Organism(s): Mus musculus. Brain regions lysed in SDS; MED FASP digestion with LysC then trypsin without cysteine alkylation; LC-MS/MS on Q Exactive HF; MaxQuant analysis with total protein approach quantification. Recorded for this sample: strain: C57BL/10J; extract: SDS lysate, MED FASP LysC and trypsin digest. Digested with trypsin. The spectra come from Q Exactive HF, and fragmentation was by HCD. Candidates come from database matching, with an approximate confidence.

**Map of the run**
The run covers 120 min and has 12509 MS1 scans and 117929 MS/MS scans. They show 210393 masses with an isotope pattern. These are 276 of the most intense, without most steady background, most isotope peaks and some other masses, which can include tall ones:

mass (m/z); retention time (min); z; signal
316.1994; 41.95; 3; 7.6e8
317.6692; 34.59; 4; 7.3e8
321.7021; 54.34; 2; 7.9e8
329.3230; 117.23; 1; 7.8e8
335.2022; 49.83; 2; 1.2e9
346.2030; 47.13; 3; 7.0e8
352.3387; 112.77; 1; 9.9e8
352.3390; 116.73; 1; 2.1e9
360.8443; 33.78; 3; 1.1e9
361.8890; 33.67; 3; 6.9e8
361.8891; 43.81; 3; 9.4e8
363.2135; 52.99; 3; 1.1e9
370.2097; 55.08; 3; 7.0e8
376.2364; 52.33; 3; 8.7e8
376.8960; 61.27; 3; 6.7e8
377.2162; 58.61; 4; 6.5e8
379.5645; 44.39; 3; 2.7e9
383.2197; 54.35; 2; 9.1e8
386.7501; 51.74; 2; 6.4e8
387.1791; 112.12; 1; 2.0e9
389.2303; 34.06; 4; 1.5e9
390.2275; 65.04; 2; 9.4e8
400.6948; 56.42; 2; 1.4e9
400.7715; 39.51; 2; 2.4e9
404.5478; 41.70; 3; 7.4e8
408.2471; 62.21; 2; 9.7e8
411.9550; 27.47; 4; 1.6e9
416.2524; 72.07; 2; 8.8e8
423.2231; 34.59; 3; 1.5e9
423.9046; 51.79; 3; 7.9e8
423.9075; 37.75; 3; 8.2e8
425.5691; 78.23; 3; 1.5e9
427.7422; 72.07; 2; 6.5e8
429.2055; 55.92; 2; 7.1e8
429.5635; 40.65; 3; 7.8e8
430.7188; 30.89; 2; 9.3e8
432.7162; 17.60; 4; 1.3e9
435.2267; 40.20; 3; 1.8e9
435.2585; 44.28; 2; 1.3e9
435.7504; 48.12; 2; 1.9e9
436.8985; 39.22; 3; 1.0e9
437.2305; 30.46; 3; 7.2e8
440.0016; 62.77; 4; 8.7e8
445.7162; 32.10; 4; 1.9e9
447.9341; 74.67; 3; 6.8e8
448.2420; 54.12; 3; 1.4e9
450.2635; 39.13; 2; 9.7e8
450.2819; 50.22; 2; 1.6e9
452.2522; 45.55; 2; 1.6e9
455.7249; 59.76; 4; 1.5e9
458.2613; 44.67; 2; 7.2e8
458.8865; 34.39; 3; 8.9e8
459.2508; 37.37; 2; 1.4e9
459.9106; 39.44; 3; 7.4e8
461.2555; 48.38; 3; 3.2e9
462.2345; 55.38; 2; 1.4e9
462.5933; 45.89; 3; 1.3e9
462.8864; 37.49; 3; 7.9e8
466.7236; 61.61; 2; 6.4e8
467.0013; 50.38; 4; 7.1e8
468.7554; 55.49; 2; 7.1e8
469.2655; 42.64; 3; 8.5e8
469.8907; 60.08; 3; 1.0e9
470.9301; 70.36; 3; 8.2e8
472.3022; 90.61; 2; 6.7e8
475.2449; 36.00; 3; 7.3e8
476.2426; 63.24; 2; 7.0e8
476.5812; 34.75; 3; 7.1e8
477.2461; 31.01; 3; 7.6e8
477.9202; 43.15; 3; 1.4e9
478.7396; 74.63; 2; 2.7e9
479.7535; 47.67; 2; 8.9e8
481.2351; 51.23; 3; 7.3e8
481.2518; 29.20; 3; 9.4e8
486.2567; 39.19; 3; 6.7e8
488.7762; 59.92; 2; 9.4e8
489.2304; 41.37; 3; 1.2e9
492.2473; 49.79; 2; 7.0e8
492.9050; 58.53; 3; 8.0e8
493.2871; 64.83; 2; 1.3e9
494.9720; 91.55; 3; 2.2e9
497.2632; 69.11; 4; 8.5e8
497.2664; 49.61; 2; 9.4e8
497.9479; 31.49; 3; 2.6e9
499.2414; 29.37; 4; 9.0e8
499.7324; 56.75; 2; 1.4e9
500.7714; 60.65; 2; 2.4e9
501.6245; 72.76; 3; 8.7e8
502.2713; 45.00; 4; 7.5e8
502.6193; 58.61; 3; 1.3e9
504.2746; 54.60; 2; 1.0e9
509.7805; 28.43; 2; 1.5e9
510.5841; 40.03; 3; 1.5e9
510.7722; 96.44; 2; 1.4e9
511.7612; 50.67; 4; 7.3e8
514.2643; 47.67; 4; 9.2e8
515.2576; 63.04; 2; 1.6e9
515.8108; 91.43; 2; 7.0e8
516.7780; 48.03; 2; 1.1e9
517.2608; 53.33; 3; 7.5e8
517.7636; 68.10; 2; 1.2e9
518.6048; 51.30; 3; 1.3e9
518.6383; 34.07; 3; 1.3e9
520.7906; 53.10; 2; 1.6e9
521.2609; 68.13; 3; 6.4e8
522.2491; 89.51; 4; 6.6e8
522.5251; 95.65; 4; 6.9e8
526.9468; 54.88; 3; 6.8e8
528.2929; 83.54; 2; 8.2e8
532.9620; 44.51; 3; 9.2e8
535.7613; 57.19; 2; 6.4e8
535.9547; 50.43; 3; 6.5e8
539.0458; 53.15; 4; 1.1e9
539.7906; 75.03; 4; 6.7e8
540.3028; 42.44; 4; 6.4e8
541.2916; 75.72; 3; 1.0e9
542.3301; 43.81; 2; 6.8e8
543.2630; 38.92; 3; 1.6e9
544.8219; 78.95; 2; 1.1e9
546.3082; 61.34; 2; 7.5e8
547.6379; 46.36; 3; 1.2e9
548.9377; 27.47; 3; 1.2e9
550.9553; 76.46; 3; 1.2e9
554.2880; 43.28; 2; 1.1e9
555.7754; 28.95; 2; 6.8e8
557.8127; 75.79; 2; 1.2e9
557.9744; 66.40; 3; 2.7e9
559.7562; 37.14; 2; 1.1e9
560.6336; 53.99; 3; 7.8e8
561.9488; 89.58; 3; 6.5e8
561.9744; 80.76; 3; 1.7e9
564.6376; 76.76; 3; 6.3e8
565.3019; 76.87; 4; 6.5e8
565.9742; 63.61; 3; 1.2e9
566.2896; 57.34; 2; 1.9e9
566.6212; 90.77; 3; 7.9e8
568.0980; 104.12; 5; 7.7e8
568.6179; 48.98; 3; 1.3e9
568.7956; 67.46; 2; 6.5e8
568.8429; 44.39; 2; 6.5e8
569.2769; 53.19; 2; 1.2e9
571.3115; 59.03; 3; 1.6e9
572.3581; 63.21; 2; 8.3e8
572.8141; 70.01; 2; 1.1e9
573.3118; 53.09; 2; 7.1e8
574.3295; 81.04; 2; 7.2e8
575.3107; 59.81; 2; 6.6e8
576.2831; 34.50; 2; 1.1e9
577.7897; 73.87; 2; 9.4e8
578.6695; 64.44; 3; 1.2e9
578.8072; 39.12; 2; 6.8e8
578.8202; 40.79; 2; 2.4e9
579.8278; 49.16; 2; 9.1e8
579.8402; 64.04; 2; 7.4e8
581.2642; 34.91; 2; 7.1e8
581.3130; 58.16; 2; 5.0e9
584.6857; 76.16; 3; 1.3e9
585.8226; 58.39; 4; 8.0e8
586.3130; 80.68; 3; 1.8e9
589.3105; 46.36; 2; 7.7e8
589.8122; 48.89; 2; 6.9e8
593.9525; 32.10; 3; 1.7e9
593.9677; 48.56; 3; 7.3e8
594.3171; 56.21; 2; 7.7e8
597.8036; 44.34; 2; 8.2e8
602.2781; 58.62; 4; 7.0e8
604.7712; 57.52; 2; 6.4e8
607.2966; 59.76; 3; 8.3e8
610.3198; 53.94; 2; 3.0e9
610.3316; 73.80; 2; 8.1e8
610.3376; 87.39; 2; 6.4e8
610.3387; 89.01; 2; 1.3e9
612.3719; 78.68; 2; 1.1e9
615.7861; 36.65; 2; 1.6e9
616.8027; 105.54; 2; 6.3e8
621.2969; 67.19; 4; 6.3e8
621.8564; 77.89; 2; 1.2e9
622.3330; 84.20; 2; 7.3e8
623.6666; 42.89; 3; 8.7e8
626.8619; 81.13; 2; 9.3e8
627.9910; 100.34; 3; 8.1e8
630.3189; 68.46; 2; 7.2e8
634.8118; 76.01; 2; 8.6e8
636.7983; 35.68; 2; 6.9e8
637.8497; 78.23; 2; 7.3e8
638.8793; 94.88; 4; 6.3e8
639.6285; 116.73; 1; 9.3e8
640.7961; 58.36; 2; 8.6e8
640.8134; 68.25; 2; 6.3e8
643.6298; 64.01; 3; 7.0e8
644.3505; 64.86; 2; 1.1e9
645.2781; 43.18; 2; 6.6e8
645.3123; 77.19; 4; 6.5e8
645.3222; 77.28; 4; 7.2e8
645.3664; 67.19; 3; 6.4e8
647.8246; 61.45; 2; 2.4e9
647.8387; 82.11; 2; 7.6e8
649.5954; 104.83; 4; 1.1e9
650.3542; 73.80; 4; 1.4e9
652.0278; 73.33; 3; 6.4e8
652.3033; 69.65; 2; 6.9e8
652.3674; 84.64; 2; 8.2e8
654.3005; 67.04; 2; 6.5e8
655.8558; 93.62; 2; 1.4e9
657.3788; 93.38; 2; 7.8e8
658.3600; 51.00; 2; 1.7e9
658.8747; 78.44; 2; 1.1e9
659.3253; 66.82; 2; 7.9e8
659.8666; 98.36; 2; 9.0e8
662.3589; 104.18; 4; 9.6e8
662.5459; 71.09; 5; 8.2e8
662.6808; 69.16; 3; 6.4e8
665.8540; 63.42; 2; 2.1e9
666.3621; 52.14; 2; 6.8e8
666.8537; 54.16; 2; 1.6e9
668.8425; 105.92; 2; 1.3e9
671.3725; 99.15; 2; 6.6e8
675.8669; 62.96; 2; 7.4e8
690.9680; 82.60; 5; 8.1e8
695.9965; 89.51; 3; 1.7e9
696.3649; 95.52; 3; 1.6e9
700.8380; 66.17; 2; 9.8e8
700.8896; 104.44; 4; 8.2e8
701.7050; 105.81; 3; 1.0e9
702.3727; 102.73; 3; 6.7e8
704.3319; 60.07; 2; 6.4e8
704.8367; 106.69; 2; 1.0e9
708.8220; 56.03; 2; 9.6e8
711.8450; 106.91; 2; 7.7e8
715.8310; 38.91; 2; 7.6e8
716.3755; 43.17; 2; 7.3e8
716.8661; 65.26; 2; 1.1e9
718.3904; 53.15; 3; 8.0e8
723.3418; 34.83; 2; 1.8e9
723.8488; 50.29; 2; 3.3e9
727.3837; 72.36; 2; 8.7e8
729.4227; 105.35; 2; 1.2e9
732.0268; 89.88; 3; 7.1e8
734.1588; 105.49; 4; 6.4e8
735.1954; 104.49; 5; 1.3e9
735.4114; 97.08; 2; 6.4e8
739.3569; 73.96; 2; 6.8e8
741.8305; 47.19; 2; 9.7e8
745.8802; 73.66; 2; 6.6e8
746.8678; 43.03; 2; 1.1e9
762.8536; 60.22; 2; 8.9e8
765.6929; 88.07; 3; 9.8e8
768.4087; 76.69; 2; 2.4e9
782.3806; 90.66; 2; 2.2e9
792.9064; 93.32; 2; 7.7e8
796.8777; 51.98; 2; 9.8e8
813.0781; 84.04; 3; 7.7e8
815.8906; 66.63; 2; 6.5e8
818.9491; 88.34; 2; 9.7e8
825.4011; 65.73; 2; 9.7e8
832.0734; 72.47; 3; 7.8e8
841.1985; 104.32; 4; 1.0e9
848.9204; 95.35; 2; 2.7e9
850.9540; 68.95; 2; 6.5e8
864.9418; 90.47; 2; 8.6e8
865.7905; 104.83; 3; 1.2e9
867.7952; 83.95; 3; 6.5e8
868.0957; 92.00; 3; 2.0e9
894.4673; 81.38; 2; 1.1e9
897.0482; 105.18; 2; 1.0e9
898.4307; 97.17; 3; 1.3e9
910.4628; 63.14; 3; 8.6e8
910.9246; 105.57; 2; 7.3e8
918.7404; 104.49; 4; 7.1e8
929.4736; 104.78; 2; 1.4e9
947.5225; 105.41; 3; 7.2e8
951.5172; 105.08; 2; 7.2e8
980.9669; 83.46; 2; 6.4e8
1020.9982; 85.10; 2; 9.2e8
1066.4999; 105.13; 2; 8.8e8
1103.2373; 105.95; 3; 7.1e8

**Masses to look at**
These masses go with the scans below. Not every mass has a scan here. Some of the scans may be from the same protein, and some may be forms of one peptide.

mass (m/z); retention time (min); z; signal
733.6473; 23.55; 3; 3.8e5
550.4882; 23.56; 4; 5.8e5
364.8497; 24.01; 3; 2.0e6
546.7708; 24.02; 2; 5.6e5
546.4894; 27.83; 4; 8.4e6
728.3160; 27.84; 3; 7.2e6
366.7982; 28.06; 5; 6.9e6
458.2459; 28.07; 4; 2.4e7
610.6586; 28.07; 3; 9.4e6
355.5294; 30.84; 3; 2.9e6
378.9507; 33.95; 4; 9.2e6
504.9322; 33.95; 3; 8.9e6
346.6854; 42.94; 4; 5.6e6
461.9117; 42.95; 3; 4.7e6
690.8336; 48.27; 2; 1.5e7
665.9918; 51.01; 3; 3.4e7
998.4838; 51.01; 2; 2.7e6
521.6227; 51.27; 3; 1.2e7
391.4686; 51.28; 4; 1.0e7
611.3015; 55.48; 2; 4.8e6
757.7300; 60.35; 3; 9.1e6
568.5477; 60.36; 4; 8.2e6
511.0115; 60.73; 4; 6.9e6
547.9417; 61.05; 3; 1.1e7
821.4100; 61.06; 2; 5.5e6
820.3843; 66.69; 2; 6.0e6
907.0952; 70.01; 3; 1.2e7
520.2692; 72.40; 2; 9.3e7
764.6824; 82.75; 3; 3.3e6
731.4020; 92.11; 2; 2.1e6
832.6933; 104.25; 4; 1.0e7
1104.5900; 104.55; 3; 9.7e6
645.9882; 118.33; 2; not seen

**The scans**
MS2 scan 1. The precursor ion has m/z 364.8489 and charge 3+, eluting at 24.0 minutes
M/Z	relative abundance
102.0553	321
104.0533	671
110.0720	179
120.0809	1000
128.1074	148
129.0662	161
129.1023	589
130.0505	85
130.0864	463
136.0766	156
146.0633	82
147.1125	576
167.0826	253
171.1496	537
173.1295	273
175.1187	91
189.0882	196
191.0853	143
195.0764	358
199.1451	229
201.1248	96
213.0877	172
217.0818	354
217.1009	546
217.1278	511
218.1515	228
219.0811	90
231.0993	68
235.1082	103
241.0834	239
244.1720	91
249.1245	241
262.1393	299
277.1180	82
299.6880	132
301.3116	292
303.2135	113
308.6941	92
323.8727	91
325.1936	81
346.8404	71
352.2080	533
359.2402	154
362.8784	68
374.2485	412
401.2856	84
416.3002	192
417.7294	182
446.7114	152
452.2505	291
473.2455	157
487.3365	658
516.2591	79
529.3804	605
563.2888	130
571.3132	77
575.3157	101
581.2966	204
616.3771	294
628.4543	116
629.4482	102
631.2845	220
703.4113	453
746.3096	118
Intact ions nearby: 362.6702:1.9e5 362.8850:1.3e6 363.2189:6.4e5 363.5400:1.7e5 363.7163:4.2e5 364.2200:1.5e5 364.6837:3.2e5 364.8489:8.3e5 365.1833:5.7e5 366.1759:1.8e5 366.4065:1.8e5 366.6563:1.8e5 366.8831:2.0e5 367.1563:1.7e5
Fragment matches: a1 102.06, immonium M 104.05, y1-H2O 129.10, y1-NH3 130.09, y1 147.11, a2 231.10, b2-H2O 241.08, y4²⁺ 244.17, y5-H2O²⁺ 299.69, y2 303.21, y5²⁺ 308.69, y6²⁺ 352.21, y3 374.25, y7²⁺ 417.73, y8-H2O²⁺ 473.25, y4 487.34, y5 616.38, y6 703.41
Proposed peptide: EEMSELARK (99%)
Protein: Unconventional myosin-XVIIIa (Myo18a, Q9JMH9)

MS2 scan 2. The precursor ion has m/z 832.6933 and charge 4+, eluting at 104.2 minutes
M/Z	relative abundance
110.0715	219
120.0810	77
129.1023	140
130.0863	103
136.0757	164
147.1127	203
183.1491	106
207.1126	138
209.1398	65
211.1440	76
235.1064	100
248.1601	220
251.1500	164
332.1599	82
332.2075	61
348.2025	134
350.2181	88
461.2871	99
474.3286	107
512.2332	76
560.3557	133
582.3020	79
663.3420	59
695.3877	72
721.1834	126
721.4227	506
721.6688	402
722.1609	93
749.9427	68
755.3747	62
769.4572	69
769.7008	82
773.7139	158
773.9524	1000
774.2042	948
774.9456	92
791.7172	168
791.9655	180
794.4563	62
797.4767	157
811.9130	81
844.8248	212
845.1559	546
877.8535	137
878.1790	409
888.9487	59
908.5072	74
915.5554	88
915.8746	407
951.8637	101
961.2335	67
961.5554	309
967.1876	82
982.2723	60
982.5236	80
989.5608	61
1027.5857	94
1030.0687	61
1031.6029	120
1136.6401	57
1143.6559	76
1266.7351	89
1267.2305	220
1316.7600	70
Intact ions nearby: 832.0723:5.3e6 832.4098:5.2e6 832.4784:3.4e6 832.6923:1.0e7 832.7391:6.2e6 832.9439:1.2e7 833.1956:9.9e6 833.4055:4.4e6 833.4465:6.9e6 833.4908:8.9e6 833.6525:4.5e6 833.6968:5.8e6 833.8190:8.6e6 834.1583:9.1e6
Fragment matches: immonium H 110.07, y1-H2O 129.10, y1-NH3 130.09, y1 147.11, b13²⁺ 755.37, y7 797.48, b14²⁺ 811.91, b16²⁺ 888.95, y8-NH3 908.51
Proposed peptide: VERIHISDVM(ox)PTDLPGLEDLGVQPTPLELK (60%)
Protein: NADH dehydrogenase [ubiquinone] 1 alpha subcomplex subunit 9, mitochondrial (Ndufa9, Q9DC69), if the peptide is right

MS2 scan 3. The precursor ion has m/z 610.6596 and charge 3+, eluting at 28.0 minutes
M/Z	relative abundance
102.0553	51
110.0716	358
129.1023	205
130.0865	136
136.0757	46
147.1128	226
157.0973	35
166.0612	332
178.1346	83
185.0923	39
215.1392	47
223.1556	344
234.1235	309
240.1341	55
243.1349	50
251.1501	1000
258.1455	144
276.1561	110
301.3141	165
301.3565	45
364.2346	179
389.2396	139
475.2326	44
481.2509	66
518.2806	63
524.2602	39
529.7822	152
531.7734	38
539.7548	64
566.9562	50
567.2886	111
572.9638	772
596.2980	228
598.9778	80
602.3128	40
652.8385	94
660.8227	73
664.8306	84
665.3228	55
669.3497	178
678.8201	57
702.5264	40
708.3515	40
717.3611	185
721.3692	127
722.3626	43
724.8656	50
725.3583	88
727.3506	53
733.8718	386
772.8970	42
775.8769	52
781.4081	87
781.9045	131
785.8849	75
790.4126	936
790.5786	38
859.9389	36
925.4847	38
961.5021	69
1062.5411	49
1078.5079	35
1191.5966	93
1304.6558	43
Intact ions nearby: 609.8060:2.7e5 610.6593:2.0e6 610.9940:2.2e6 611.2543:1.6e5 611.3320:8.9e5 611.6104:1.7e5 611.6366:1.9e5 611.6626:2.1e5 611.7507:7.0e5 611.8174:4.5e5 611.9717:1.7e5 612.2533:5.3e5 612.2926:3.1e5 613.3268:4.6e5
Fragment matches: immonium E 102.06, immonium H 110.07, y1-H2O 129.10, y1-NH3 130.09, y1 147.11, int. LE-CO 215.14, a2 223.16, int. LE 243.13, b2 251.15, y2-H2O 258.15, y2 276.16, b3 364.23, y3 389.24, y4 518.28, y14³⁺ 572.96, y11²⁺ 669.35, b12²⁺ 721.37, y12-H2O²⁺ 724.87, y12-NH3²⁺ 725.36, y12²⁺ 733.87, y13-H2O²⁺ 781.41, y13-NH3²⁺ 781.90, y13²⁺ 790.41, y7 925.48
Proposed peptide: LHLEGQQVRNHELEK (99%)
Protein: Unconventional myosin-XVIIIa (Myo18a, Q9JMH9)

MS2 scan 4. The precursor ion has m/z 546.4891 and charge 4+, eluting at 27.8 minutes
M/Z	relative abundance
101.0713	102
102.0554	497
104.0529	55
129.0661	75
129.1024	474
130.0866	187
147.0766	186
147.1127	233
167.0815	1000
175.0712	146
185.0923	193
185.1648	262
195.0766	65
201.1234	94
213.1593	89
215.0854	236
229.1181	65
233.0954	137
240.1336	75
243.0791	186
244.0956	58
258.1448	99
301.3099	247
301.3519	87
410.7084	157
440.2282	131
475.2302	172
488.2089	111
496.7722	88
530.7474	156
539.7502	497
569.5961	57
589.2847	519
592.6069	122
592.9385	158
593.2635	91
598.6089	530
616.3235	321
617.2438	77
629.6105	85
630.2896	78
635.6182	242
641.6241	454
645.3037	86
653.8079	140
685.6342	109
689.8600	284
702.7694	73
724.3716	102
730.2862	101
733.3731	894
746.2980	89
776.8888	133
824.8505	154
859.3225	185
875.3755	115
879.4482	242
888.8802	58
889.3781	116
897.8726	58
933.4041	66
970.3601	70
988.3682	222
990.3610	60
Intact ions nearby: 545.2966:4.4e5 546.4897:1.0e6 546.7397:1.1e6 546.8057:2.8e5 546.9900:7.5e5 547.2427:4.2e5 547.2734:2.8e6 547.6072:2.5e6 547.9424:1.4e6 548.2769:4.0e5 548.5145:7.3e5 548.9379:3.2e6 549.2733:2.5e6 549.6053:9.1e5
Fragment matches: immonium Q 101.07, a1 102.06, immonium M 104.05, y1-H2O 129.10, y1-NH3 130.09, y1 147.11, a2 233.10, b2-H2O 243.08, y2-NH3 258.14, y7²⁺ 410.71, y8²⁺ 475.23, int. ESRD 488.21, y9-H2O²⁺ 530.75, y9²⁺ 539.75, y14³⁺ 569.60, y10²⁺ 589.28, y15³⁺ 598.61, y16³⁺ 641.62, y11²⁺ 653.81, b6-H2O 730.29, b7-H2O 859.32, b8-H2O 988.37
Proposed peptide: EMESRDEEVEEARQSCQK (99%)
Protein: Unconventional myosin-XVIIIa (Myo18a, Q9JMH9)

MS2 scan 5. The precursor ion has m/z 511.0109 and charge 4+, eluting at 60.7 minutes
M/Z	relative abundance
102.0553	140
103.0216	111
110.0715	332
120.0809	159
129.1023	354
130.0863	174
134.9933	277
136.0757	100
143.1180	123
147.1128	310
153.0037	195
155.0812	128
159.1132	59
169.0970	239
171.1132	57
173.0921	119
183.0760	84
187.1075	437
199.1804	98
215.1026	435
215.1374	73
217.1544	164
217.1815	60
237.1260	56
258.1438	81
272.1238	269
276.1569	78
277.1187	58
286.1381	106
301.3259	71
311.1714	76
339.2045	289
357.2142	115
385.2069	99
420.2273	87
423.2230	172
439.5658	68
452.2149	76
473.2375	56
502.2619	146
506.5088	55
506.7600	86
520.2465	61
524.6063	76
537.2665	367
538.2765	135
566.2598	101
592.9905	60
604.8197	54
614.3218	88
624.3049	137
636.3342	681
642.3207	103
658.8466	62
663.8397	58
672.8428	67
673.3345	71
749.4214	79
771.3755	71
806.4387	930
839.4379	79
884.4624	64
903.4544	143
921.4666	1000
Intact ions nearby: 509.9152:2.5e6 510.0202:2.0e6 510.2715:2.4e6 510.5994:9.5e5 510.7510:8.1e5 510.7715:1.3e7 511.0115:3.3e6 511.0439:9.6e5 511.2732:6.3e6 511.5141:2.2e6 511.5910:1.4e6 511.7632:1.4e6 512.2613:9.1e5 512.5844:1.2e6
Fragment matches: a1 102.06, immonium H 110.07, immonium F 120.08, y1-H2O 129.10, y1-NH3 130.09, y1 147.11, a2 173.09, b2-H2O 183.08, y2-NH3 277.12, int. GVE 286.14, y4 452.21, y5-CH4SO 502.26, p-H2O⁴⁺ 506.51, p-NH3⁴⁺ 506.76, y5 566.26, y16³⁺ 614.32, b6-H2O 624.30, b6 642.32, b12-H2O²⁺ 672.84, b12-NH3²⁺ 673.33, b7-H2O 771.38, y8-CH4SO 839.44, b8-H2O 884.46
Proposed peptide: EAGVERFIHVSHLNASM(ox)K (90%)
Protein: NADH dehydrogenase [ubiquinone] 1 alpha subcomplex subunit 9, mitochondrial (Ndufa9, Q9DC69)
Likely interfering peptide: VDGLVNFEK (2+), giving b2 215.10, b3 272.12, y2 276.16, b4 385.21, y3 423.22, y4 537.27, y5 636.33, y6 749.42, y7 806.44, y8 921.47

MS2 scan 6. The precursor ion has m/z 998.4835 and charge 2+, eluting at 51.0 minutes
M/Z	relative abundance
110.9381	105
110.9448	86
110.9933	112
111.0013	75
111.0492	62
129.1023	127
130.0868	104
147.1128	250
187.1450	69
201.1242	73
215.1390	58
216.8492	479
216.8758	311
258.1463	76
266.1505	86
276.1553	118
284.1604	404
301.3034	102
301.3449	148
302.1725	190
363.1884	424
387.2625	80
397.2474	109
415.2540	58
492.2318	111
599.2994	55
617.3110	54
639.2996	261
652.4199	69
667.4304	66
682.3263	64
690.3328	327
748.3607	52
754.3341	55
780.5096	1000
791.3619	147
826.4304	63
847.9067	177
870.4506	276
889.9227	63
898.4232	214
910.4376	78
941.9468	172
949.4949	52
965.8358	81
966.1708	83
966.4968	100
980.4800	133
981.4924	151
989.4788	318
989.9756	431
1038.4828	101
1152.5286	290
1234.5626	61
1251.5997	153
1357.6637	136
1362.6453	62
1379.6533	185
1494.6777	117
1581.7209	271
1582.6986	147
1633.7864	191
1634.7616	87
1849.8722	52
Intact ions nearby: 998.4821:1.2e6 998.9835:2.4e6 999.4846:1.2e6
Fragment matches: y1-H2O 129.10, y1-NH3 130.09, y1 147.11, int. TL-CO 187.15, b2 201.12, int. TL 215.14, y2-H2O 258.15, y2 276.16, b3-H2O 284.16, b3 302.17, y3 363.19, a4 387.26, b4-H2O 397.25, b4 415.25, y4 492.23, b6-H2O 599.30, b6 617.31, y5 639.30, y11²⁺ 690.33, y6 754.33, y13²⁺ 791.36, b8-H2O 826.43, y14²⁺ 847.91, y15-NH3²⁺ 889.92, y15²⁺ 898.42, y7 910.44, y16²⁺ 941.95, p-H2O²⁺ 989.48, p-NH3²⁺ 989.98, y8 1038.48, y9 1152.53, y10-NH3 1234.56, y10 1251.60, b12 1357.66, y11-NH3 1362.65, y11 1379.65, y12 1494.68, y13 1581.72, b14 1633.79, b16 1849.87
Proposed peptide: LSTLSDQVNQRDFESEK (99%)
Protein: Unconventional myosin-XVIIIa (Myo18a, Q9JMH9)

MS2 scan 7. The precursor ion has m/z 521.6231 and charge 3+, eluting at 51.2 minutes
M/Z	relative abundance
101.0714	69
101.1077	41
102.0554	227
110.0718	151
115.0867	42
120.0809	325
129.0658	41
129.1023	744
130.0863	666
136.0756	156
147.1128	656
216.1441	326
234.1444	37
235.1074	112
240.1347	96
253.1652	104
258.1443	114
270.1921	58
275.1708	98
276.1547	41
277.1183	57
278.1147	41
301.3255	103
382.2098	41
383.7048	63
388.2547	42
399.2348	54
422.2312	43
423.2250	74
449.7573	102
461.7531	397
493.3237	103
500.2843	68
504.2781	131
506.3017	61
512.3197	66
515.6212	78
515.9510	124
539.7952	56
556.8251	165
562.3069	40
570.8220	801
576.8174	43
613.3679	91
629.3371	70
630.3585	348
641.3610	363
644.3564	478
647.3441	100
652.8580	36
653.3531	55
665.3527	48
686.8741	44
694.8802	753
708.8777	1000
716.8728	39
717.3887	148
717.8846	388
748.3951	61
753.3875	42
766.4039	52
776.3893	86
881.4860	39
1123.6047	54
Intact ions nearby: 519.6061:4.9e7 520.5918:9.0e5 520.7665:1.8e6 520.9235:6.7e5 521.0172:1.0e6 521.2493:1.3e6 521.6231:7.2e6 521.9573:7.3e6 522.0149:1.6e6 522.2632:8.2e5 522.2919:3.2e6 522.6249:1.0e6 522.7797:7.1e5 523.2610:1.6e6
Fragment matches: immonium K 101.11, immonium E 102.06, immonium F 120.08, y1-H2O 129.10, y1-NH3 130.09, y1 147.11, b2-NH3 253.17, y2-H2O 258.14, b2 270.19, y2 276.15, int. EF 277.12, b3-NH3 382.21, b3 399.23, y3 423.23, b7²⁺ 449.76, y7²⁺ 461.75, int. LETR 500.28, b8²⁺ 506.30, b4 512.32, p-H2O³⁺ 515.62, p-NH3³⁺ 515.95, b9-NH3²⁺ 562.31, b9²⁺ 570.82, a5 613.37, b5 641.36, b10²⁺ 644.36, y10²⁺ 647.34, y5 665.35, b11²⁺ 708.88, y11-NH3²⁺ 716.87, b7-NH3 881.49, b9-NH3 1123.60
Proposed peptide: IRELETRLEFEK (99%)
Protein: Unconventional myosin-XVIIIa (Myo18a, Q9JMH9)

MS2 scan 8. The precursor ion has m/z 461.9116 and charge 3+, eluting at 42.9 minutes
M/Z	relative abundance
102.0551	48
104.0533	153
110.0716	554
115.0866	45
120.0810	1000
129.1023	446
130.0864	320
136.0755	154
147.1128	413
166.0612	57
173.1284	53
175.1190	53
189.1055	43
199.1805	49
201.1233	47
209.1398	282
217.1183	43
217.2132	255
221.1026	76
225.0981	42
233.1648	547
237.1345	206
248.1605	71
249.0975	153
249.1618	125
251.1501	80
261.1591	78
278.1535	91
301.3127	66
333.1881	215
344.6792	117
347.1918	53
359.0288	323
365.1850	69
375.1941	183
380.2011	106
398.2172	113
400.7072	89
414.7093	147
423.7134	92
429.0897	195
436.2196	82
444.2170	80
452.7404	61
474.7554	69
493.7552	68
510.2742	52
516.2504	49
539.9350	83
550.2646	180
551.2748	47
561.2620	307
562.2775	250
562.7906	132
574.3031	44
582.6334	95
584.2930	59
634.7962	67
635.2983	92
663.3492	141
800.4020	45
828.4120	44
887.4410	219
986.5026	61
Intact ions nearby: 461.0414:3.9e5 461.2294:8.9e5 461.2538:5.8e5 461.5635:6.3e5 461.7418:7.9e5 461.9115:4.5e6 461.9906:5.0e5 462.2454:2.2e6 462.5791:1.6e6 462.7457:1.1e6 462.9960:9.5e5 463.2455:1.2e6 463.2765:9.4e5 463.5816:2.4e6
Fragment matches: immonium M 104.05, immonium H 110.07, immonium F 120.08, y1-H2O 129.10, y1-NH3 130.09, y1 147.11, int. HV-CO 209.14, int. SH 225.10, a2 233.16, int. HV 237.13, int. IH 251.15, b2 261.16, y2 278.15, y3 365.19, y10³⁺ 375.19, b3 398.22, y7²⁺ 400.71, y4 436.22, y8²⁺ 444.22, b8²⁺ 474.76, y9²⁺ 493.76, b9²⁺ 510.27, y5 550.26, y6 663.35, y7 800.40, y8 887.44, y9 986.50
Proposed peptide: FIHVSHLNASMK (99%)
Protein: NADH dehydrogenase [ubiquinone] 1 alpha subcomplex subunit 9, mitochondrial (Ndufa9, Q9DC69)

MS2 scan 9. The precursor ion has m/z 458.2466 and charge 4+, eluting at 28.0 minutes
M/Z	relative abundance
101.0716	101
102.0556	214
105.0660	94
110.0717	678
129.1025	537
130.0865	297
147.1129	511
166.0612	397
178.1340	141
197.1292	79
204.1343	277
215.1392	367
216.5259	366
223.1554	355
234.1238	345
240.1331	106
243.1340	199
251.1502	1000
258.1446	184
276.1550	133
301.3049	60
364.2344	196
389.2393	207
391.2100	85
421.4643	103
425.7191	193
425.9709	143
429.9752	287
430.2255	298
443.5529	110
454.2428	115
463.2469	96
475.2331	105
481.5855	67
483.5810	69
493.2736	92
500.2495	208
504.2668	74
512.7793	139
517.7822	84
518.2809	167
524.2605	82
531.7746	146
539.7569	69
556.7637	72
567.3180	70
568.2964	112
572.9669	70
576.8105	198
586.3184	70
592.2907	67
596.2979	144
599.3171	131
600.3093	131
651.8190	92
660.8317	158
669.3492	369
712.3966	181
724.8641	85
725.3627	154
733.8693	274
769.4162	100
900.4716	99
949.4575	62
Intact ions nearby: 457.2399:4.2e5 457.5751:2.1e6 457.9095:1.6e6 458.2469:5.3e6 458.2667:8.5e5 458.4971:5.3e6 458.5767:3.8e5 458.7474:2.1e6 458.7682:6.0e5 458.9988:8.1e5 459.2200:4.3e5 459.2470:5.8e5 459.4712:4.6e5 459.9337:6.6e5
The same neutral mass as scan 3, in a different charge state and at about the same time. Shared peaks include scan 3's b3, y1, y2, y3, y4, y11²⁺, y12²⁺ and y14³⁺.
Fragment matches: immonium Q 101.07, immonium E 102.06, immonium H 110.07, y1-H2O 129.10, y1-NH3 130.09, y1 147.11, int. LE-CO 215.14, a2 223.16, int. LE 243.13, b2 251.15, y2-H2O 258.14, y2 276.16, b3 364.23, y3 389.24, y14⁴⁺ 429.98, y14⁴⁺ 13C 430.23, y7-H2O²⁺ 454.24, y7²⁺ 463.25, b4 493.27, y8-NH3²⁺ 504.27, y8²⁺ 512.78, y4 518.28, y9-NH3²⁺ 568.30, y14³⁺ 572.97, y9²⁺ 576.81, y11-NH3²⁺ 660.83, y11²⁺ 669.35, y12-H2O²⁺ 724.86, y12-NH3²⁺ 725.36, y12²⁺ 733.87
Proposed peptide: LHLEGQQVRNHELEK (99%)
Protein: Unconventional myosin-XVIIIa (Myo18a, Q9JMH9)
Likely interfering peptide: RVEDVLGK (2+), giving y2 204.13, b4 500.25, b5 599.32, b6 712.40, b7 769.42

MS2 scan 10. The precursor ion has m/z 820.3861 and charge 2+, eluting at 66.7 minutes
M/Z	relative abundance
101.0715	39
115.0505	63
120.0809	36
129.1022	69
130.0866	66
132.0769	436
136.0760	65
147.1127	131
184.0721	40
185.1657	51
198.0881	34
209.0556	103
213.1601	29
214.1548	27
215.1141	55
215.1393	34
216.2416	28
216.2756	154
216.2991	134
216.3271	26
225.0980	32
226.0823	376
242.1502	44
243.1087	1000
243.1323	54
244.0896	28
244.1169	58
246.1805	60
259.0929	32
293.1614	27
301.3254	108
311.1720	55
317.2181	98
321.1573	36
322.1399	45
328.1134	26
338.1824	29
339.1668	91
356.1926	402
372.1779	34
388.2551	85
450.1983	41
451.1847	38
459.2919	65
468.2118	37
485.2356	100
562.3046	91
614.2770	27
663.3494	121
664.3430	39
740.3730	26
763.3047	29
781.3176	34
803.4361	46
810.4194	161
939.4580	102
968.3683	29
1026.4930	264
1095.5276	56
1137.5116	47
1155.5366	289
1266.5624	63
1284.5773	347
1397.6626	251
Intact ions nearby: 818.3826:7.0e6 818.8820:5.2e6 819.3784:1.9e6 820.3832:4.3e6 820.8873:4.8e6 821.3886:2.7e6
Fragment matches: immonium Q 101.07, immonium F 120.08, y1-H2O 129.10, y1-NH3 130.09, y1 147.11, int. QL-CO 214.15, a2 215.11, int. LE-CO 215.14, b2-H2O 225.10, b2-NH3 226.08, int. QL 242.15, b2 243.11, int. LE 243.13, y2 246.18, int. EE 259.09, y3 317.22, b3-H2O 338.18, b3-NH3 339.17, b3 356.19, int. LEE 372.18, y4 388.26, y5 459.29, b4-NH3 468.21, b4 485.24, y6 562.30, b5 614.28, y7 663.35, y8 810.42, y9 939.46, y10 1026.49, y11 1155.54, y12-H2O 1266.56, y12 1284.58, y13 1397.66
Proposed peptide: NQLEESEFTCAAAVK (99%)
Protein: Unconventional myosin-XVIIIa (Myo18a, Q9JMH9)

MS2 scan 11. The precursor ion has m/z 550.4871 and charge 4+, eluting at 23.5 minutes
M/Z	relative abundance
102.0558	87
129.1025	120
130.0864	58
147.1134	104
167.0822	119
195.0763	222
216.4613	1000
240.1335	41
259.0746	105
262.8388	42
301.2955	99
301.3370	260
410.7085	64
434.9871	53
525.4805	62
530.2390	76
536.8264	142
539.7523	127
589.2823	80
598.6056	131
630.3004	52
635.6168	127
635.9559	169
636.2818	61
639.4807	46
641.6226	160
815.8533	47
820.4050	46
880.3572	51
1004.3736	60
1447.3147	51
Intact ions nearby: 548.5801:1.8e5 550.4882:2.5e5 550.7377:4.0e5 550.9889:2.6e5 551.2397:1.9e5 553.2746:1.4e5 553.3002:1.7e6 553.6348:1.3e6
Compared with scan 4, this peptide measures about 15.99 Da heavier. Recurring here: that scan's y1, y7²⁺, y9²⁺, y10²⁺, y15³⁺ and y16³⁺.
Fragment matches: a1 102.06, y1-H2O 129.10, y1-NH3 130.09, y1 147.11, b2-H2O 259.07, y7²⁺ 410.71, y9²⁺ 539.75, y10²⁺ 589.28, y15³⁺ 598.61, y16³⁺ 641.62, y7 820.41, b8-H2O 1004.37
Proposed peptide: EM(ox)ESRDEEVEEARQSCQK (90%)
Protein: Unconventional myosin-XVIIIa (Myo18a, Q9JMH9)

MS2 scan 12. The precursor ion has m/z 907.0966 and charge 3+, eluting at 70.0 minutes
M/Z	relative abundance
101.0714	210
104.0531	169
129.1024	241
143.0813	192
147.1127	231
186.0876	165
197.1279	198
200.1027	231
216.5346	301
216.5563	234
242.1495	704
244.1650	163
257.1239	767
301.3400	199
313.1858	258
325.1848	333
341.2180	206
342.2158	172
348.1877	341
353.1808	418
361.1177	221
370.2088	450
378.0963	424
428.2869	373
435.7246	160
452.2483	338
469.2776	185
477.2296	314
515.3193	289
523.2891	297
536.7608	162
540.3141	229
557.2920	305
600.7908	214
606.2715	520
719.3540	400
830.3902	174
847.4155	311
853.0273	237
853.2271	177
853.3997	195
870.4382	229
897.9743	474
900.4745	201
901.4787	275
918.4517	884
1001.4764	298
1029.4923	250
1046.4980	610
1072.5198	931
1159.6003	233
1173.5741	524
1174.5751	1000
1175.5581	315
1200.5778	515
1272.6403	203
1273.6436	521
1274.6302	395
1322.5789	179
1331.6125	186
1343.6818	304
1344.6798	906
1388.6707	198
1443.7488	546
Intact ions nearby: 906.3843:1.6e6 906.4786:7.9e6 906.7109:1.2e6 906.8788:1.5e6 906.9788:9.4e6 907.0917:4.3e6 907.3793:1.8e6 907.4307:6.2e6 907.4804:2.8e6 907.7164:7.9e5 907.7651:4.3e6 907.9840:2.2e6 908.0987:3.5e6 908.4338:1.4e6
Fragment matches: immonium Q 101.07, immonium M 104.05, y1-H2O 129.10, b2 143.08, y1 147.11, int. AQ 200.10, b3 242.15, b4 313.19, y3 348.19, int. MND 361.12, int. AVAQ 370.21, b9²⁺ 435.72, y4 477.23, b11²⁺ 536.76, b12²⁺ 600.79, y5 606.27, y6 719.35, y7-NH3 830.39, y7 847.42, b9 870.44, y8 918.45, b10 1001.48, y9-NH3 1029.49, y9 1046.50, b11 1072.52, y10 1159.60, b12 1200.58, y11 1274.63, b13 1331.61, y12 1388.67
Proposed peptide: AAVAQASRDMAQMNDLQAQIEESNK (99%)
Protein: Unconventional myosin-XVIIIa (Myo18a, Q9JMH9)

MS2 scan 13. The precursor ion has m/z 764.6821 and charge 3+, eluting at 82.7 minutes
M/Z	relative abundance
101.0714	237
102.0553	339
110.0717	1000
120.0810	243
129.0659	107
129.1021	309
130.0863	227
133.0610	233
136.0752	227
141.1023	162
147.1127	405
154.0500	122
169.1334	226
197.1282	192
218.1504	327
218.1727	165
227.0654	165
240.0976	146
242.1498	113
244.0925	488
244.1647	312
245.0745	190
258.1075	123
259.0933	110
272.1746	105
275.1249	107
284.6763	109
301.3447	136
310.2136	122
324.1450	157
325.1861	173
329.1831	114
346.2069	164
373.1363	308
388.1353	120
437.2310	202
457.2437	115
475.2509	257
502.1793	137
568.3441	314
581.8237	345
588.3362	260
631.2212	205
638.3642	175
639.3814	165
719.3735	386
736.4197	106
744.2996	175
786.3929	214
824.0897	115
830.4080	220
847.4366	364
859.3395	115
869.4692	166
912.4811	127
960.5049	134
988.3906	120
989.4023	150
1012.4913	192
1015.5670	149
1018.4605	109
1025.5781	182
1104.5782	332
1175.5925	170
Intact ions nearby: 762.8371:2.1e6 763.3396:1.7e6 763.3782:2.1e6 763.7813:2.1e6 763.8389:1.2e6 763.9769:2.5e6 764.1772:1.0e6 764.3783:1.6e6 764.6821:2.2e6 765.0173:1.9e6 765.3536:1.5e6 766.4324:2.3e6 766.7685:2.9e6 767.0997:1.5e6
Fragment matches: immonium Q 101.07, immonium E 102.06, y1-H2O 129.10, y1-NH3 130.09, y1 147.11, y2 218.15, b2-NH3 227.07, b2 244.09, y3-NH3 329.18, y3 346.21, b3 373.14, int. EEE 388.14, y4-H2O 457.24, y4 475.25, b4 502.18, y5 588.34, b5 631.22, y6 719.37, b6 744.30, y7-NH3 830.41, y7 847.44, b7 859.34, y8 960.50, y10 1104.58, y11 1175.59
Proposed peptide: DQEEELDEQAGSIQMLEQAK selected as M+1 (98%)
Protein: Unconventional myosin-XVIIIa (Myo18a, Q9JMH9)

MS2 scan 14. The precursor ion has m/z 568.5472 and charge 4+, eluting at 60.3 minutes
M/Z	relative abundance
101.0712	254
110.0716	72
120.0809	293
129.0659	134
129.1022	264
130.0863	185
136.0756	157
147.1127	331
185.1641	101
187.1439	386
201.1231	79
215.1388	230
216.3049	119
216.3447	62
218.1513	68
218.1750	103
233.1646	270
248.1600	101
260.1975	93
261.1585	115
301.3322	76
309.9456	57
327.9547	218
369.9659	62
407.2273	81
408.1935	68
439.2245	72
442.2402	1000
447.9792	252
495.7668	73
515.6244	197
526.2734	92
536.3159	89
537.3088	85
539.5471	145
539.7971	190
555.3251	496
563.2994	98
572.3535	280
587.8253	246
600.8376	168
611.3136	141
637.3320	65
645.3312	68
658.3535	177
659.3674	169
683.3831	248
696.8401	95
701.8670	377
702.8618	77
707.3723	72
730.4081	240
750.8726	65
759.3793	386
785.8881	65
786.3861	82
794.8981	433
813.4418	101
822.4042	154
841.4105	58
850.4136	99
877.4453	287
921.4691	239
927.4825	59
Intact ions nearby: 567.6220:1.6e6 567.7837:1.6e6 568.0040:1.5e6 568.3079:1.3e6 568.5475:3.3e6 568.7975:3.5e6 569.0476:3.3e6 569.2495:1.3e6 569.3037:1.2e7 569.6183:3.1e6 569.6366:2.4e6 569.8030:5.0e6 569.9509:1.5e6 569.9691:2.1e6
Fragment matches: immonium Q 101.07, y1-H2O 129.10, y1-NH3 130.09, y1 147.11, y2 260.20, b4 442.24, y9²⁺ 536.32, b5-H2O 537.31, b5 555.33, y10²⁺ 600.84, y11²⁺ 658.35, b6 683.38, y12²⁺ 701.87, y13-NH3²⁺ 750.87, y13²⁺ 759.38, y14-H2O²⁺ 785.89, y14-H2O²⁺ 13C 786.39, y14²⁺ 794.90, y15-NH3²⁺ 850.41
Proposed peptide: RLGDLQADSDESQRALQQLK (99%)
Protein: Unconventional myosin-XVIIIa (Myo18a, Q9JMH9)

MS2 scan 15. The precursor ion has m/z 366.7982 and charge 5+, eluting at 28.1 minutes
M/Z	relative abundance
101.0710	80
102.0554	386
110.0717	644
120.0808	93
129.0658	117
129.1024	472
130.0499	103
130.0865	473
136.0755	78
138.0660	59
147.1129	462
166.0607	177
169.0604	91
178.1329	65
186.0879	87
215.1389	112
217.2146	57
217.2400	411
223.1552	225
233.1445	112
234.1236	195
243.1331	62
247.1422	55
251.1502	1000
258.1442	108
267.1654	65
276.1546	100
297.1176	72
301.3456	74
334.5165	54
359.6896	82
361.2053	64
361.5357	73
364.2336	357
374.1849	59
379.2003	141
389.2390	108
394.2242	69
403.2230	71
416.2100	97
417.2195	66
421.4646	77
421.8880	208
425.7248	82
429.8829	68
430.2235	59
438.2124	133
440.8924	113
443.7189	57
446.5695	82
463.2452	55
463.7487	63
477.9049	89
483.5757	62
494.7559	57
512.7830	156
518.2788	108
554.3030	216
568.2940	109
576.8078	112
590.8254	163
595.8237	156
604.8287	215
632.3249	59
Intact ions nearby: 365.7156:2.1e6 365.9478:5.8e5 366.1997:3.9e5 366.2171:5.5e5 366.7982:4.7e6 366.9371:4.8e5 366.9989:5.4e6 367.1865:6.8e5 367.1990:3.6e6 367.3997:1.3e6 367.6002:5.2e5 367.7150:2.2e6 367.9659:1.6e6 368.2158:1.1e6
The same neutral mass as scan 3, in a different charge state and at about the same time. The peaks in common include scan 3's b2, b3, y1, y2, y3 and y4.
Fragment matches: immonium Q 101.07, immonium E 102.06, immonium H 110.07, y1-H2O 129.10, y1-NH3 130.09, y1 147.11, int. GQ 186.09, int. LE-CO 215.14, a2 223.16, int. LE 243.13, b4²⁺ 247.14, b2 251.15, y2-H2O 258.14, y2 276.15, b3 364.23, y3 389.24, y11³⁺ 446.57, y7²⁺ 463.25, y7²⁺ 13C 463.75, y8²⁺ 512.78, y4 518.28, y9-NH3²⁺ 568.29, y9²⁺ 576.81, y10-NH3²⁺ 632.32
Proposed peptide: LHLEGQQVRNHELEK (99%)
Protein: Unconventional myosin-XVIIIa (Myo18a, Q9JMH9)

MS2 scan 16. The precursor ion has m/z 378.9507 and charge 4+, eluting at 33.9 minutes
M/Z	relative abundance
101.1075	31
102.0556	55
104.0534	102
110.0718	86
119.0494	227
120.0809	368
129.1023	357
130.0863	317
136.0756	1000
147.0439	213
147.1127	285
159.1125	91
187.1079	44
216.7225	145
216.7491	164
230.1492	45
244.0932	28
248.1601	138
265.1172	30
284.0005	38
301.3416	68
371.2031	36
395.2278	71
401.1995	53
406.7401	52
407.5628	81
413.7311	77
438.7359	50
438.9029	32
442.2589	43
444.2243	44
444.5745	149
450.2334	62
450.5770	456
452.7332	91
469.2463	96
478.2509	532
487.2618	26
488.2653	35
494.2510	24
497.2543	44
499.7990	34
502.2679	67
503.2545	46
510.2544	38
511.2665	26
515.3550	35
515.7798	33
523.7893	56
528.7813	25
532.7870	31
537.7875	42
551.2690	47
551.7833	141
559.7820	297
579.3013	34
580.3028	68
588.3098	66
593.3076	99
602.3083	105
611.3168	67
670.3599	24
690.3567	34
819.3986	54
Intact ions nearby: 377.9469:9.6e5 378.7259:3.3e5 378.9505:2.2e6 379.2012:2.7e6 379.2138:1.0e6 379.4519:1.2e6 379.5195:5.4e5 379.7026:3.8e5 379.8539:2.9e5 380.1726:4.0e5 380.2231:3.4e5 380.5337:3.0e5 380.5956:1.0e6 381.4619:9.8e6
Fragment matches: immonium K 101.11, immonium E 102.06, immonium F 120.08, y1-H2O 129.10, y1-NH3 130.09, immonium Y 136.08, y1 147.11, y2-H2O 230.15, y2 248.16, a2 265.12, y3 395.23, y10³⁺ 407.56, y7-H2O²⁺ 438.74, b7-NH3²⁺ 444.22, y11³⁺ 450.58, b7²⁺ 452.73, y8-H2O²⁺ 488.27, b8²⁺ 502.27, y4 510.25, y9-H2O²⁺ 523.79, y9²⁺ 532.79, b9-NH3²⁺ 551.27, b9²⁺ 559.78
Proposed peptide: YERAVREVDFTK (99%)
Protein: Unconventional myosin-XVIIIa (Myo18a, Q9JMH9)

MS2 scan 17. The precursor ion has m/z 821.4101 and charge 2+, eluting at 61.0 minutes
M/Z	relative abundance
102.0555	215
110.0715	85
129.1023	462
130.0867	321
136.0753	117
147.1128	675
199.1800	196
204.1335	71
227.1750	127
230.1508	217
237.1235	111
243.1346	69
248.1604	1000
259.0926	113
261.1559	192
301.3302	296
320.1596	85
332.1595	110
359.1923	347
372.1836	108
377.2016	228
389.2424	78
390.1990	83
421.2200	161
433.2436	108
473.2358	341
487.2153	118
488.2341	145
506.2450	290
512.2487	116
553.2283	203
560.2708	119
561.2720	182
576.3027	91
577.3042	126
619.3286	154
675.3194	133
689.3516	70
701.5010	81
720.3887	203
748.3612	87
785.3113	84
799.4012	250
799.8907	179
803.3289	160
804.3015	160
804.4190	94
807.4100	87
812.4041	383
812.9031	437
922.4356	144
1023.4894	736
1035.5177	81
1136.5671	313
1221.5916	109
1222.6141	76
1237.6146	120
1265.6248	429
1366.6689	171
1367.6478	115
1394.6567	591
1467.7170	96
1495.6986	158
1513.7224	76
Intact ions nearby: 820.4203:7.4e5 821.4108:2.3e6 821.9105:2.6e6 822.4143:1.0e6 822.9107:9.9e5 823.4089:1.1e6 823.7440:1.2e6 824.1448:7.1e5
Fragment matches: immonium E 102.06, y1-H2O 129.10, y1-NH3 130.09, immonium Y 136.08, y1 147.11, y2-H2O 230.15, a2 237.12, int. EI 243.13, y2 248.16, int. EE 259.09, y3-H2O 359.19, y3 377.20, b3 421.22, y4-H2O 488.23, y4 506.25, b8²⁺ 512.25, b9-NH3²⁺ 560.27, y5 619.33, y11²⁺ 689.35, b5 720.39, y6 748.36, b6 807.41, p-H2O²⁺ 812.40, p-NH3²⁺ 812.90, y8 922.44, b8 1023.49, y9 1035.52, b9 1136.57, y10 1221.59, a10 1237.61, b10 1265.62, a11 1366.67, b11 1394.66, a12 1467.72, b12 1495.70
Proposed peptide: TYRWLSSEIEETK (99%)
Protein: NADH dehydrogenase [ubiquinone] 1 alpha subcomplex subunit 9, mitochondrial (Ndufa9, Q9DC69)

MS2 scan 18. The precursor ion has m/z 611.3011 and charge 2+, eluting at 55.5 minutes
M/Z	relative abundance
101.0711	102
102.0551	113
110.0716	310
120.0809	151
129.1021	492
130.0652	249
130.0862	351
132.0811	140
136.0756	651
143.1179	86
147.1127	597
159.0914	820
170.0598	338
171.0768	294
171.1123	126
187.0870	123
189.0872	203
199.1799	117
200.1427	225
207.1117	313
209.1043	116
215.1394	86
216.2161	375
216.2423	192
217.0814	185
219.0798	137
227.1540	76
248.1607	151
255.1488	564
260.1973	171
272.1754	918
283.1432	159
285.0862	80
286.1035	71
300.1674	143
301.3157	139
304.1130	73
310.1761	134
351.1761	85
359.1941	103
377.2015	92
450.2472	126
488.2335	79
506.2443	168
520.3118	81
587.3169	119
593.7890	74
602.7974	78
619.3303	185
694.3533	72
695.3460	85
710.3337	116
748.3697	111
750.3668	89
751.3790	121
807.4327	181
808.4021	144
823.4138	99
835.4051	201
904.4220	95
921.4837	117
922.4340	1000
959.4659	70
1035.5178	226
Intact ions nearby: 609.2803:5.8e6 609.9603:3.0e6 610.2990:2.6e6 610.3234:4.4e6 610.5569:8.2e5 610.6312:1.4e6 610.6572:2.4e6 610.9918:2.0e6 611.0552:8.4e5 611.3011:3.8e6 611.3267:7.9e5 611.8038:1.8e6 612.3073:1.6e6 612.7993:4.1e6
Relative to scan 17, this peptide measures about 420.22 Da lighter. Recurring here: that scan's y1, y2, y3, y4, y5, y6, y8 and y9. Moved by the same mass: scan 17's b5 to 300.17 (b2 here).
Fragment matches: immonium E 102.06, y1-H2O 129.10, y1-NH3 130.09, y1 147.11, immonium W 159.09, y2 248.16, a2 272.18, int. SSE-H2O 286.10, b2 300.17, int. SSE 304.11, y3-H2O 359.19, y3 377.20, y4-H2O 488.23, y4 506.24, y5 619.33, y6 748.37, y7 835.41, y8-H2O 904.42, y8 922.43, y9 1035.52
Proposed peptide: WLSSEIEETK (99%)
Protein: NADH dehydrogenase [ubiquinone] 1 alpha subcomplex subunit 9, mitochondrial (Ndufa9, Q9DC69)

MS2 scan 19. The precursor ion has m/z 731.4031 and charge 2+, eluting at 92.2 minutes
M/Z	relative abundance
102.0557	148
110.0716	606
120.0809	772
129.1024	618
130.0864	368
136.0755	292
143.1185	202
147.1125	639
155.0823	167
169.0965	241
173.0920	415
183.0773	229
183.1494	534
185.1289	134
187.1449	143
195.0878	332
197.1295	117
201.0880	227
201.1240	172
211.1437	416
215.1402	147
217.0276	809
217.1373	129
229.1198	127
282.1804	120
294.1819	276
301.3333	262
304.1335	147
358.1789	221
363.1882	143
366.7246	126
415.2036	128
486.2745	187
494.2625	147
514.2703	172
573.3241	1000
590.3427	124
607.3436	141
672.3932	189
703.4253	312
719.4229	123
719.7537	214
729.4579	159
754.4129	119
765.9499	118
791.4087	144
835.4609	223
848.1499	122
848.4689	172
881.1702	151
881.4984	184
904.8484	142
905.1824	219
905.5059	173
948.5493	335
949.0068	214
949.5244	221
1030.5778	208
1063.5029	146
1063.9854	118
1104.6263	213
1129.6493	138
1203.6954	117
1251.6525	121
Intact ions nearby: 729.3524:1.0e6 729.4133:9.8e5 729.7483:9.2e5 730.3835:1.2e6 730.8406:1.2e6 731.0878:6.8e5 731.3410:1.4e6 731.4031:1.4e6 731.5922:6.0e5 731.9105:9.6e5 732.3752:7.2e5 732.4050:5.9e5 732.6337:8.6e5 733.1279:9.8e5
Fragment matches: y1-H2O 129.10, y1-NH3 130.09, immonium Y 136.08, y1 147.11, a2 183.15, b2 211.14, b3-CH4SO 294.18, int. M(ox)GV 304.13, b3 358.18, y3 363.19, b4 415.20, a5 486.27, b5 514.27, y5 573.32, y6 672.39, y7 835.46, y8 948.55, y9-NH3 1030.58, y10 1104.63, y11 1251.65
Proposed peptide: PLM(ox)GVIYVPLTDK (99%)
Protein: Protein-L-isoaspartate(D-aspartate) O-methyltransferase (Pcmt1, P23506)

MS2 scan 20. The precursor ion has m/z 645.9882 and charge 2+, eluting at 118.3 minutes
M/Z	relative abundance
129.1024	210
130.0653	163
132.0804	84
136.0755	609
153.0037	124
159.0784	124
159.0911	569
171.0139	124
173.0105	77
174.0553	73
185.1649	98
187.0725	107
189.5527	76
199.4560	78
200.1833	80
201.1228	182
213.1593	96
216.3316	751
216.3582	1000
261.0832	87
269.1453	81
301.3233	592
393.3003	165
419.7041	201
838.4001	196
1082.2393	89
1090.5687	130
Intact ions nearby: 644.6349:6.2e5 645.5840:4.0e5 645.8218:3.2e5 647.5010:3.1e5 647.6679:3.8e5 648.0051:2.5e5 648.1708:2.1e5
Fragment matches: no assignments
Proposed peptide: no confident match

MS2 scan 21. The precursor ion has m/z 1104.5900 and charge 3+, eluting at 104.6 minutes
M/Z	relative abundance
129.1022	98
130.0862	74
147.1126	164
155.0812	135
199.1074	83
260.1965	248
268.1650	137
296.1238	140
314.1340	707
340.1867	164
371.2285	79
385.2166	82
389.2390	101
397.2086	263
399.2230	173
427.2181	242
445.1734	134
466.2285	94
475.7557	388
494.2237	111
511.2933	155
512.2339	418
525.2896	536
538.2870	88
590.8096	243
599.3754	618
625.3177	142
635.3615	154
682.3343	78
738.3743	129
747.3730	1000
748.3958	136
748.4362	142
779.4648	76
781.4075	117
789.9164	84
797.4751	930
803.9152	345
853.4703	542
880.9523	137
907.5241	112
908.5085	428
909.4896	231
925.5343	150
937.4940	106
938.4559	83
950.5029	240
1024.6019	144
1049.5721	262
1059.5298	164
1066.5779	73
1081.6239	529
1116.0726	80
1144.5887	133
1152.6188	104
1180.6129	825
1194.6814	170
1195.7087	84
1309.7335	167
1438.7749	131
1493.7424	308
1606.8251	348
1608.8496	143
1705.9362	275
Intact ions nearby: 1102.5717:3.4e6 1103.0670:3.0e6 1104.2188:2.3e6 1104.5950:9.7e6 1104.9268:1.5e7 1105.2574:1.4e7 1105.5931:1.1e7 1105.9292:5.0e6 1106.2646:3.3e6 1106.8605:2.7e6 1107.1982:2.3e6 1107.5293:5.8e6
Fragment matches: y1-H2O 129.10, y1-NH3 130.09, y1 147.11, int. PG 155.08, int. PT 199.11, y2 260.20, int. LPG 268.17, int. PTD-H2O 296.12, int. PTD 314.13, int. PLE 340.19, y3-H2O 371.23, b3 385.22, y3 389.24, int. PGLE 397.21, int. PTDL 427.22, int. MPTD 445.17, b8²⁺ 475.76, int. PGLED 512.23, b9²⁺ 525.29, int. PTPLE 538.29, b10²⁺ 590.81, y5 599.38, int. PGLEDL 625.32, b5 635.36, b13-H2O²⁺ 738.37, b13²⁺ 747.37, y7-H2O 779.46, y7 797.48, b14²⁺ 803.92, y16²⁺ 853.47, b16²⁺ 880.95, y8-H2O 907.52, y8-NH3 908.51, y8 925.53, b17²⁺ 937.49, b8 950.50, y9 1024.60, b9 1049.57, b19²⁺ 1059.53, y20²⁺ 1066.58, y10 1081.62, b20²⁺ 1116.07, b21²⁺ 1144.59, a10 1152.62, b10 1180.61, y12 1309.73, y13 1438.77, b13 1493.74, b14 1606.83, y16 1705.94
Proposed peptide: VERIHISDVMPTDLPGLEDLGVQPTPLELK (99%)
Protein: NADH dehydrogenase [ubiquinone] 1 alpha subcomplex subunit 9, mitochondrial (Ndufa9, Q9DC69)

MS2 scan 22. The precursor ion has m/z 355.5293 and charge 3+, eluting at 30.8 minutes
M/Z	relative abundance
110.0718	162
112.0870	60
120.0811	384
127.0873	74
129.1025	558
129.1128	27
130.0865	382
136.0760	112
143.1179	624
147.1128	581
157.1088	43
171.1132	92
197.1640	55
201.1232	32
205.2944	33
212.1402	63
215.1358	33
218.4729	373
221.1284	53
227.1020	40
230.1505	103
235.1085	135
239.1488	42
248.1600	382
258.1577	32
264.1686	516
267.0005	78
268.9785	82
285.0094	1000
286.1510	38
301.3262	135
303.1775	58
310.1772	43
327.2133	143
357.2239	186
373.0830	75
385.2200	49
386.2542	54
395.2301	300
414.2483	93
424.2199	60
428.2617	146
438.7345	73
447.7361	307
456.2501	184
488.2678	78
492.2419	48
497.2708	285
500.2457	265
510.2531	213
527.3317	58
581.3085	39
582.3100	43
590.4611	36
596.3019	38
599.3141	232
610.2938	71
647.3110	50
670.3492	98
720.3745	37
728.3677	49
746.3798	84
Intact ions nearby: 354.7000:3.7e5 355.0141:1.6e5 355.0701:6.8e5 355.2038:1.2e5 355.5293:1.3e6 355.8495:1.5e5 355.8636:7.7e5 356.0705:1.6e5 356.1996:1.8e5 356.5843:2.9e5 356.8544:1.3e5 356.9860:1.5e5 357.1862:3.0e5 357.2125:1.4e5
Relative to scan 16, the neutral mass is about 448.21 Da lighter. The peaks in common include that scan's y1, y2, y3 and y4.
Fragment matches: immonium R-NH3 112.09, immonium F 120.08, y1-H2O 129.10, immonium R 129.11, y1-NH3 130.09, a2 143.12, y1 147.11, b2 171.11, y2-H2O 230.15, y2 248.16, int. RE-CO 258.16, int. RE 286.15, b3 327.21, int. VRE 385.22, y3 395.23, a4 428.26, y7-H2O²⁺ 438.73, y7²⁺ 447.74, b4 456.25, y8-H2O²⁺ 488.27, y4-H2O 492.24, y8²⁺ 497.27, int. REVD 500.25, y4 510.25, b6 670.35
Proposed peptide: AVREVDFTK (99%)
Protein: Unconventional myosin-XVIIIa (Myo18a, Q9JMH9)

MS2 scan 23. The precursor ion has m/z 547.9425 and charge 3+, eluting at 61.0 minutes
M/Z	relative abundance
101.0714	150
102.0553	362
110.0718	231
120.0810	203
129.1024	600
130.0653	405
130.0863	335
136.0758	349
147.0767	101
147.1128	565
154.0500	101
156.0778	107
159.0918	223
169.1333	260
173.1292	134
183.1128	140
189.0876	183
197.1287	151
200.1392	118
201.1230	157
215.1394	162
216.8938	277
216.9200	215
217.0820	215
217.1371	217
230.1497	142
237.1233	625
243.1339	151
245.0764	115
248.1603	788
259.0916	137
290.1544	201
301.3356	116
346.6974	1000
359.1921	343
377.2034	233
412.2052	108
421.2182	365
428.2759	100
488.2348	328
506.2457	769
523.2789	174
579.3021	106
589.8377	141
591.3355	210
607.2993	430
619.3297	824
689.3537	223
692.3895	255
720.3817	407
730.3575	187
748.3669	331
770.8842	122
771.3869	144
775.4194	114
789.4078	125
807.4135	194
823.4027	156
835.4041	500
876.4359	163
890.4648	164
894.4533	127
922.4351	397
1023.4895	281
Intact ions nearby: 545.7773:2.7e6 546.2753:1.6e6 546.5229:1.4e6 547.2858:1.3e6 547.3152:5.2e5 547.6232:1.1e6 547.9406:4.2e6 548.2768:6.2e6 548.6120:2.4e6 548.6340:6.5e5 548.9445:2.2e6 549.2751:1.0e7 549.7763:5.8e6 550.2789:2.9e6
The same neutral mass as scan 17, in a different charge state and at about the same time. The peaks in common include that scan's y1, y2, y3, y4, y5, y6, y8 and y11²⁺.
Fragment matches: immonium E 102.06, y1-H2O 129.10, y1-NH3 130.09, immonium Y 136.08, y1 147.11, immonium W 159.09, int. LS-CO 173.13, int. LS-H2O 183.11, int. SE-CO 189.09, int. LS 201.12, int. EI-CO 215.14, int. SE 217.08, y2-H2O 230.15, a2 237.12, int. EI 243.13, y2 248.16, int. EE 259.09, y3-H2O 359.19, y3 377.20, b3 421.22, y4-H2O 488.23, y4 506.25, a4 579.30, b4 607.30, y5 619.33, y11²⁺ 689.35, a5 692.39, b5 720.38, y6-H2O 730.36, y6 748.37, y12²⁺ 770.88, y12²⁺ 13C 771.39, b6-H2O 789.41, b6 807.41, y7 835.40, b7-H2O 876.44, b7 894.45, y8 922.44, b8 1023.49
Proposed peptide: TYRWLSSEIEETK (99%)
Protein: NADH dehydrogenase [ubiquinone] 1 alpha subcomplex subunit 9, mitochondrial (Ndufa9, Q9DC69)

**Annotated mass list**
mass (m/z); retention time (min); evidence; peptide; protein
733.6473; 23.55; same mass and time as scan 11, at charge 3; EM(ox)ESRDEEVEEARQSCQK; Myo18a
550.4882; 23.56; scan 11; EM(ox)ESRDEEVEEARQSCQK; Myo18a
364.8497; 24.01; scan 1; EEMSELARK; Myo18a
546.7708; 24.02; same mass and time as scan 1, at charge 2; EEMSELARK; Myo18a
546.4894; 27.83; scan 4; EMESRDEEVEEARQSCQK; Myo18a
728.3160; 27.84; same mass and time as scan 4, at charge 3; EMESRDEEVEEARQSCQK; Myo18a
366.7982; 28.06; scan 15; LHLEGQQVRNHELEK; Myo18a
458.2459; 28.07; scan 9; LHLEGQQVRNHELEK; Myo18a
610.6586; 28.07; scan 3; LHLEGQQVRNHELEK; Myo18a
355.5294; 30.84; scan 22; AVREVDFTK; Myo18a
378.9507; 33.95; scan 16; YERAVREVDFTK; Myo18a
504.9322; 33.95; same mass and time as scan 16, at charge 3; YERAVREVDFTK; Myo18a
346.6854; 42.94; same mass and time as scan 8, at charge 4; FIHVSHLNASMK; Ndufa9
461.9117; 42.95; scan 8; FIHVSHLNASMK; Ndufa9
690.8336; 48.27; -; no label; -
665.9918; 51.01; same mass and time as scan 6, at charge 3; LSTLSDQVNQRDFESEK; Myo18a
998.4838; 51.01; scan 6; LSTLSDQVNQRDFESEK; Myo18a
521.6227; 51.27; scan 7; IRELETRLEFEK; Myo18a
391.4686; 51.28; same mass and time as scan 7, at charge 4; IRELETRLEFEK; Myo18a
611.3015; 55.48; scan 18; WLSSEIEETK; Ndufa9
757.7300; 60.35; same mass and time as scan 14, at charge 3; RLGDLQADSDESQRALQQLK; Myo18a
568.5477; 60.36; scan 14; RLGDLQADSDESQRALQQLK; Myo18a
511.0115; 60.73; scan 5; EAGVERFIHVSHLNASM(ox)K; Ndufa9
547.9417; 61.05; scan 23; TYRWLSSEIEETK; Ndufa9
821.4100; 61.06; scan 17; TYRWLSSEIEETK; Ndufa9
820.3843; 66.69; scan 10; NQLEESEFTCAAAVK; Myo18a
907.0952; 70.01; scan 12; AAVAQASRDMAQMNDLQAQIEESNK; Myo18a
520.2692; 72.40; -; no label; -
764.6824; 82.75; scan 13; DQEEELDEQAGSIQMLEQAK selected as M+1; Myo18a
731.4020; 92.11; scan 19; PLM(ox)GVIYVPLTDK; Pcmt1
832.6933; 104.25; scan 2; VERIHISDVM(ox)PTDLPGLEDLGVQPTPLELK (uncertain); Ndufa9, if the peptide is right
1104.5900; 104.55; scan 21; VERIHISDVMPTDLPGLEDLGVQPTPLELK; Ndufa9
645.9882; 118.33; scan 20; no label; -

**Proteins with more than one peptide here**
- Scans 1, 3, 4, 6, 7, 9, 10, 11, 12, 13, 14, 15, 16 and 22: 11 peptides of Unconventional myosin-XVIIIa (Myo18a, Q9JMH9). These scans cover residues 1371-1382, 1406-1425, 1440-1454, 1549-1568, 1585-1602, 1632-1648, 1686-1700, 1760-1784, 1820-1831 and 1881-1889 of its 2050 residues.
- Scans 5, 8, 17, 18, 21 and 23: 5 peptides of NADH dehydrogenase [ubiquinone] 1 alpha subcomplex subunit 9, mitochondrial (Ndufa9, Q9DC69). These scans cover residues 158-175, 319-348 and 358-370 of its 377 residues. Scan 2 may belong here too.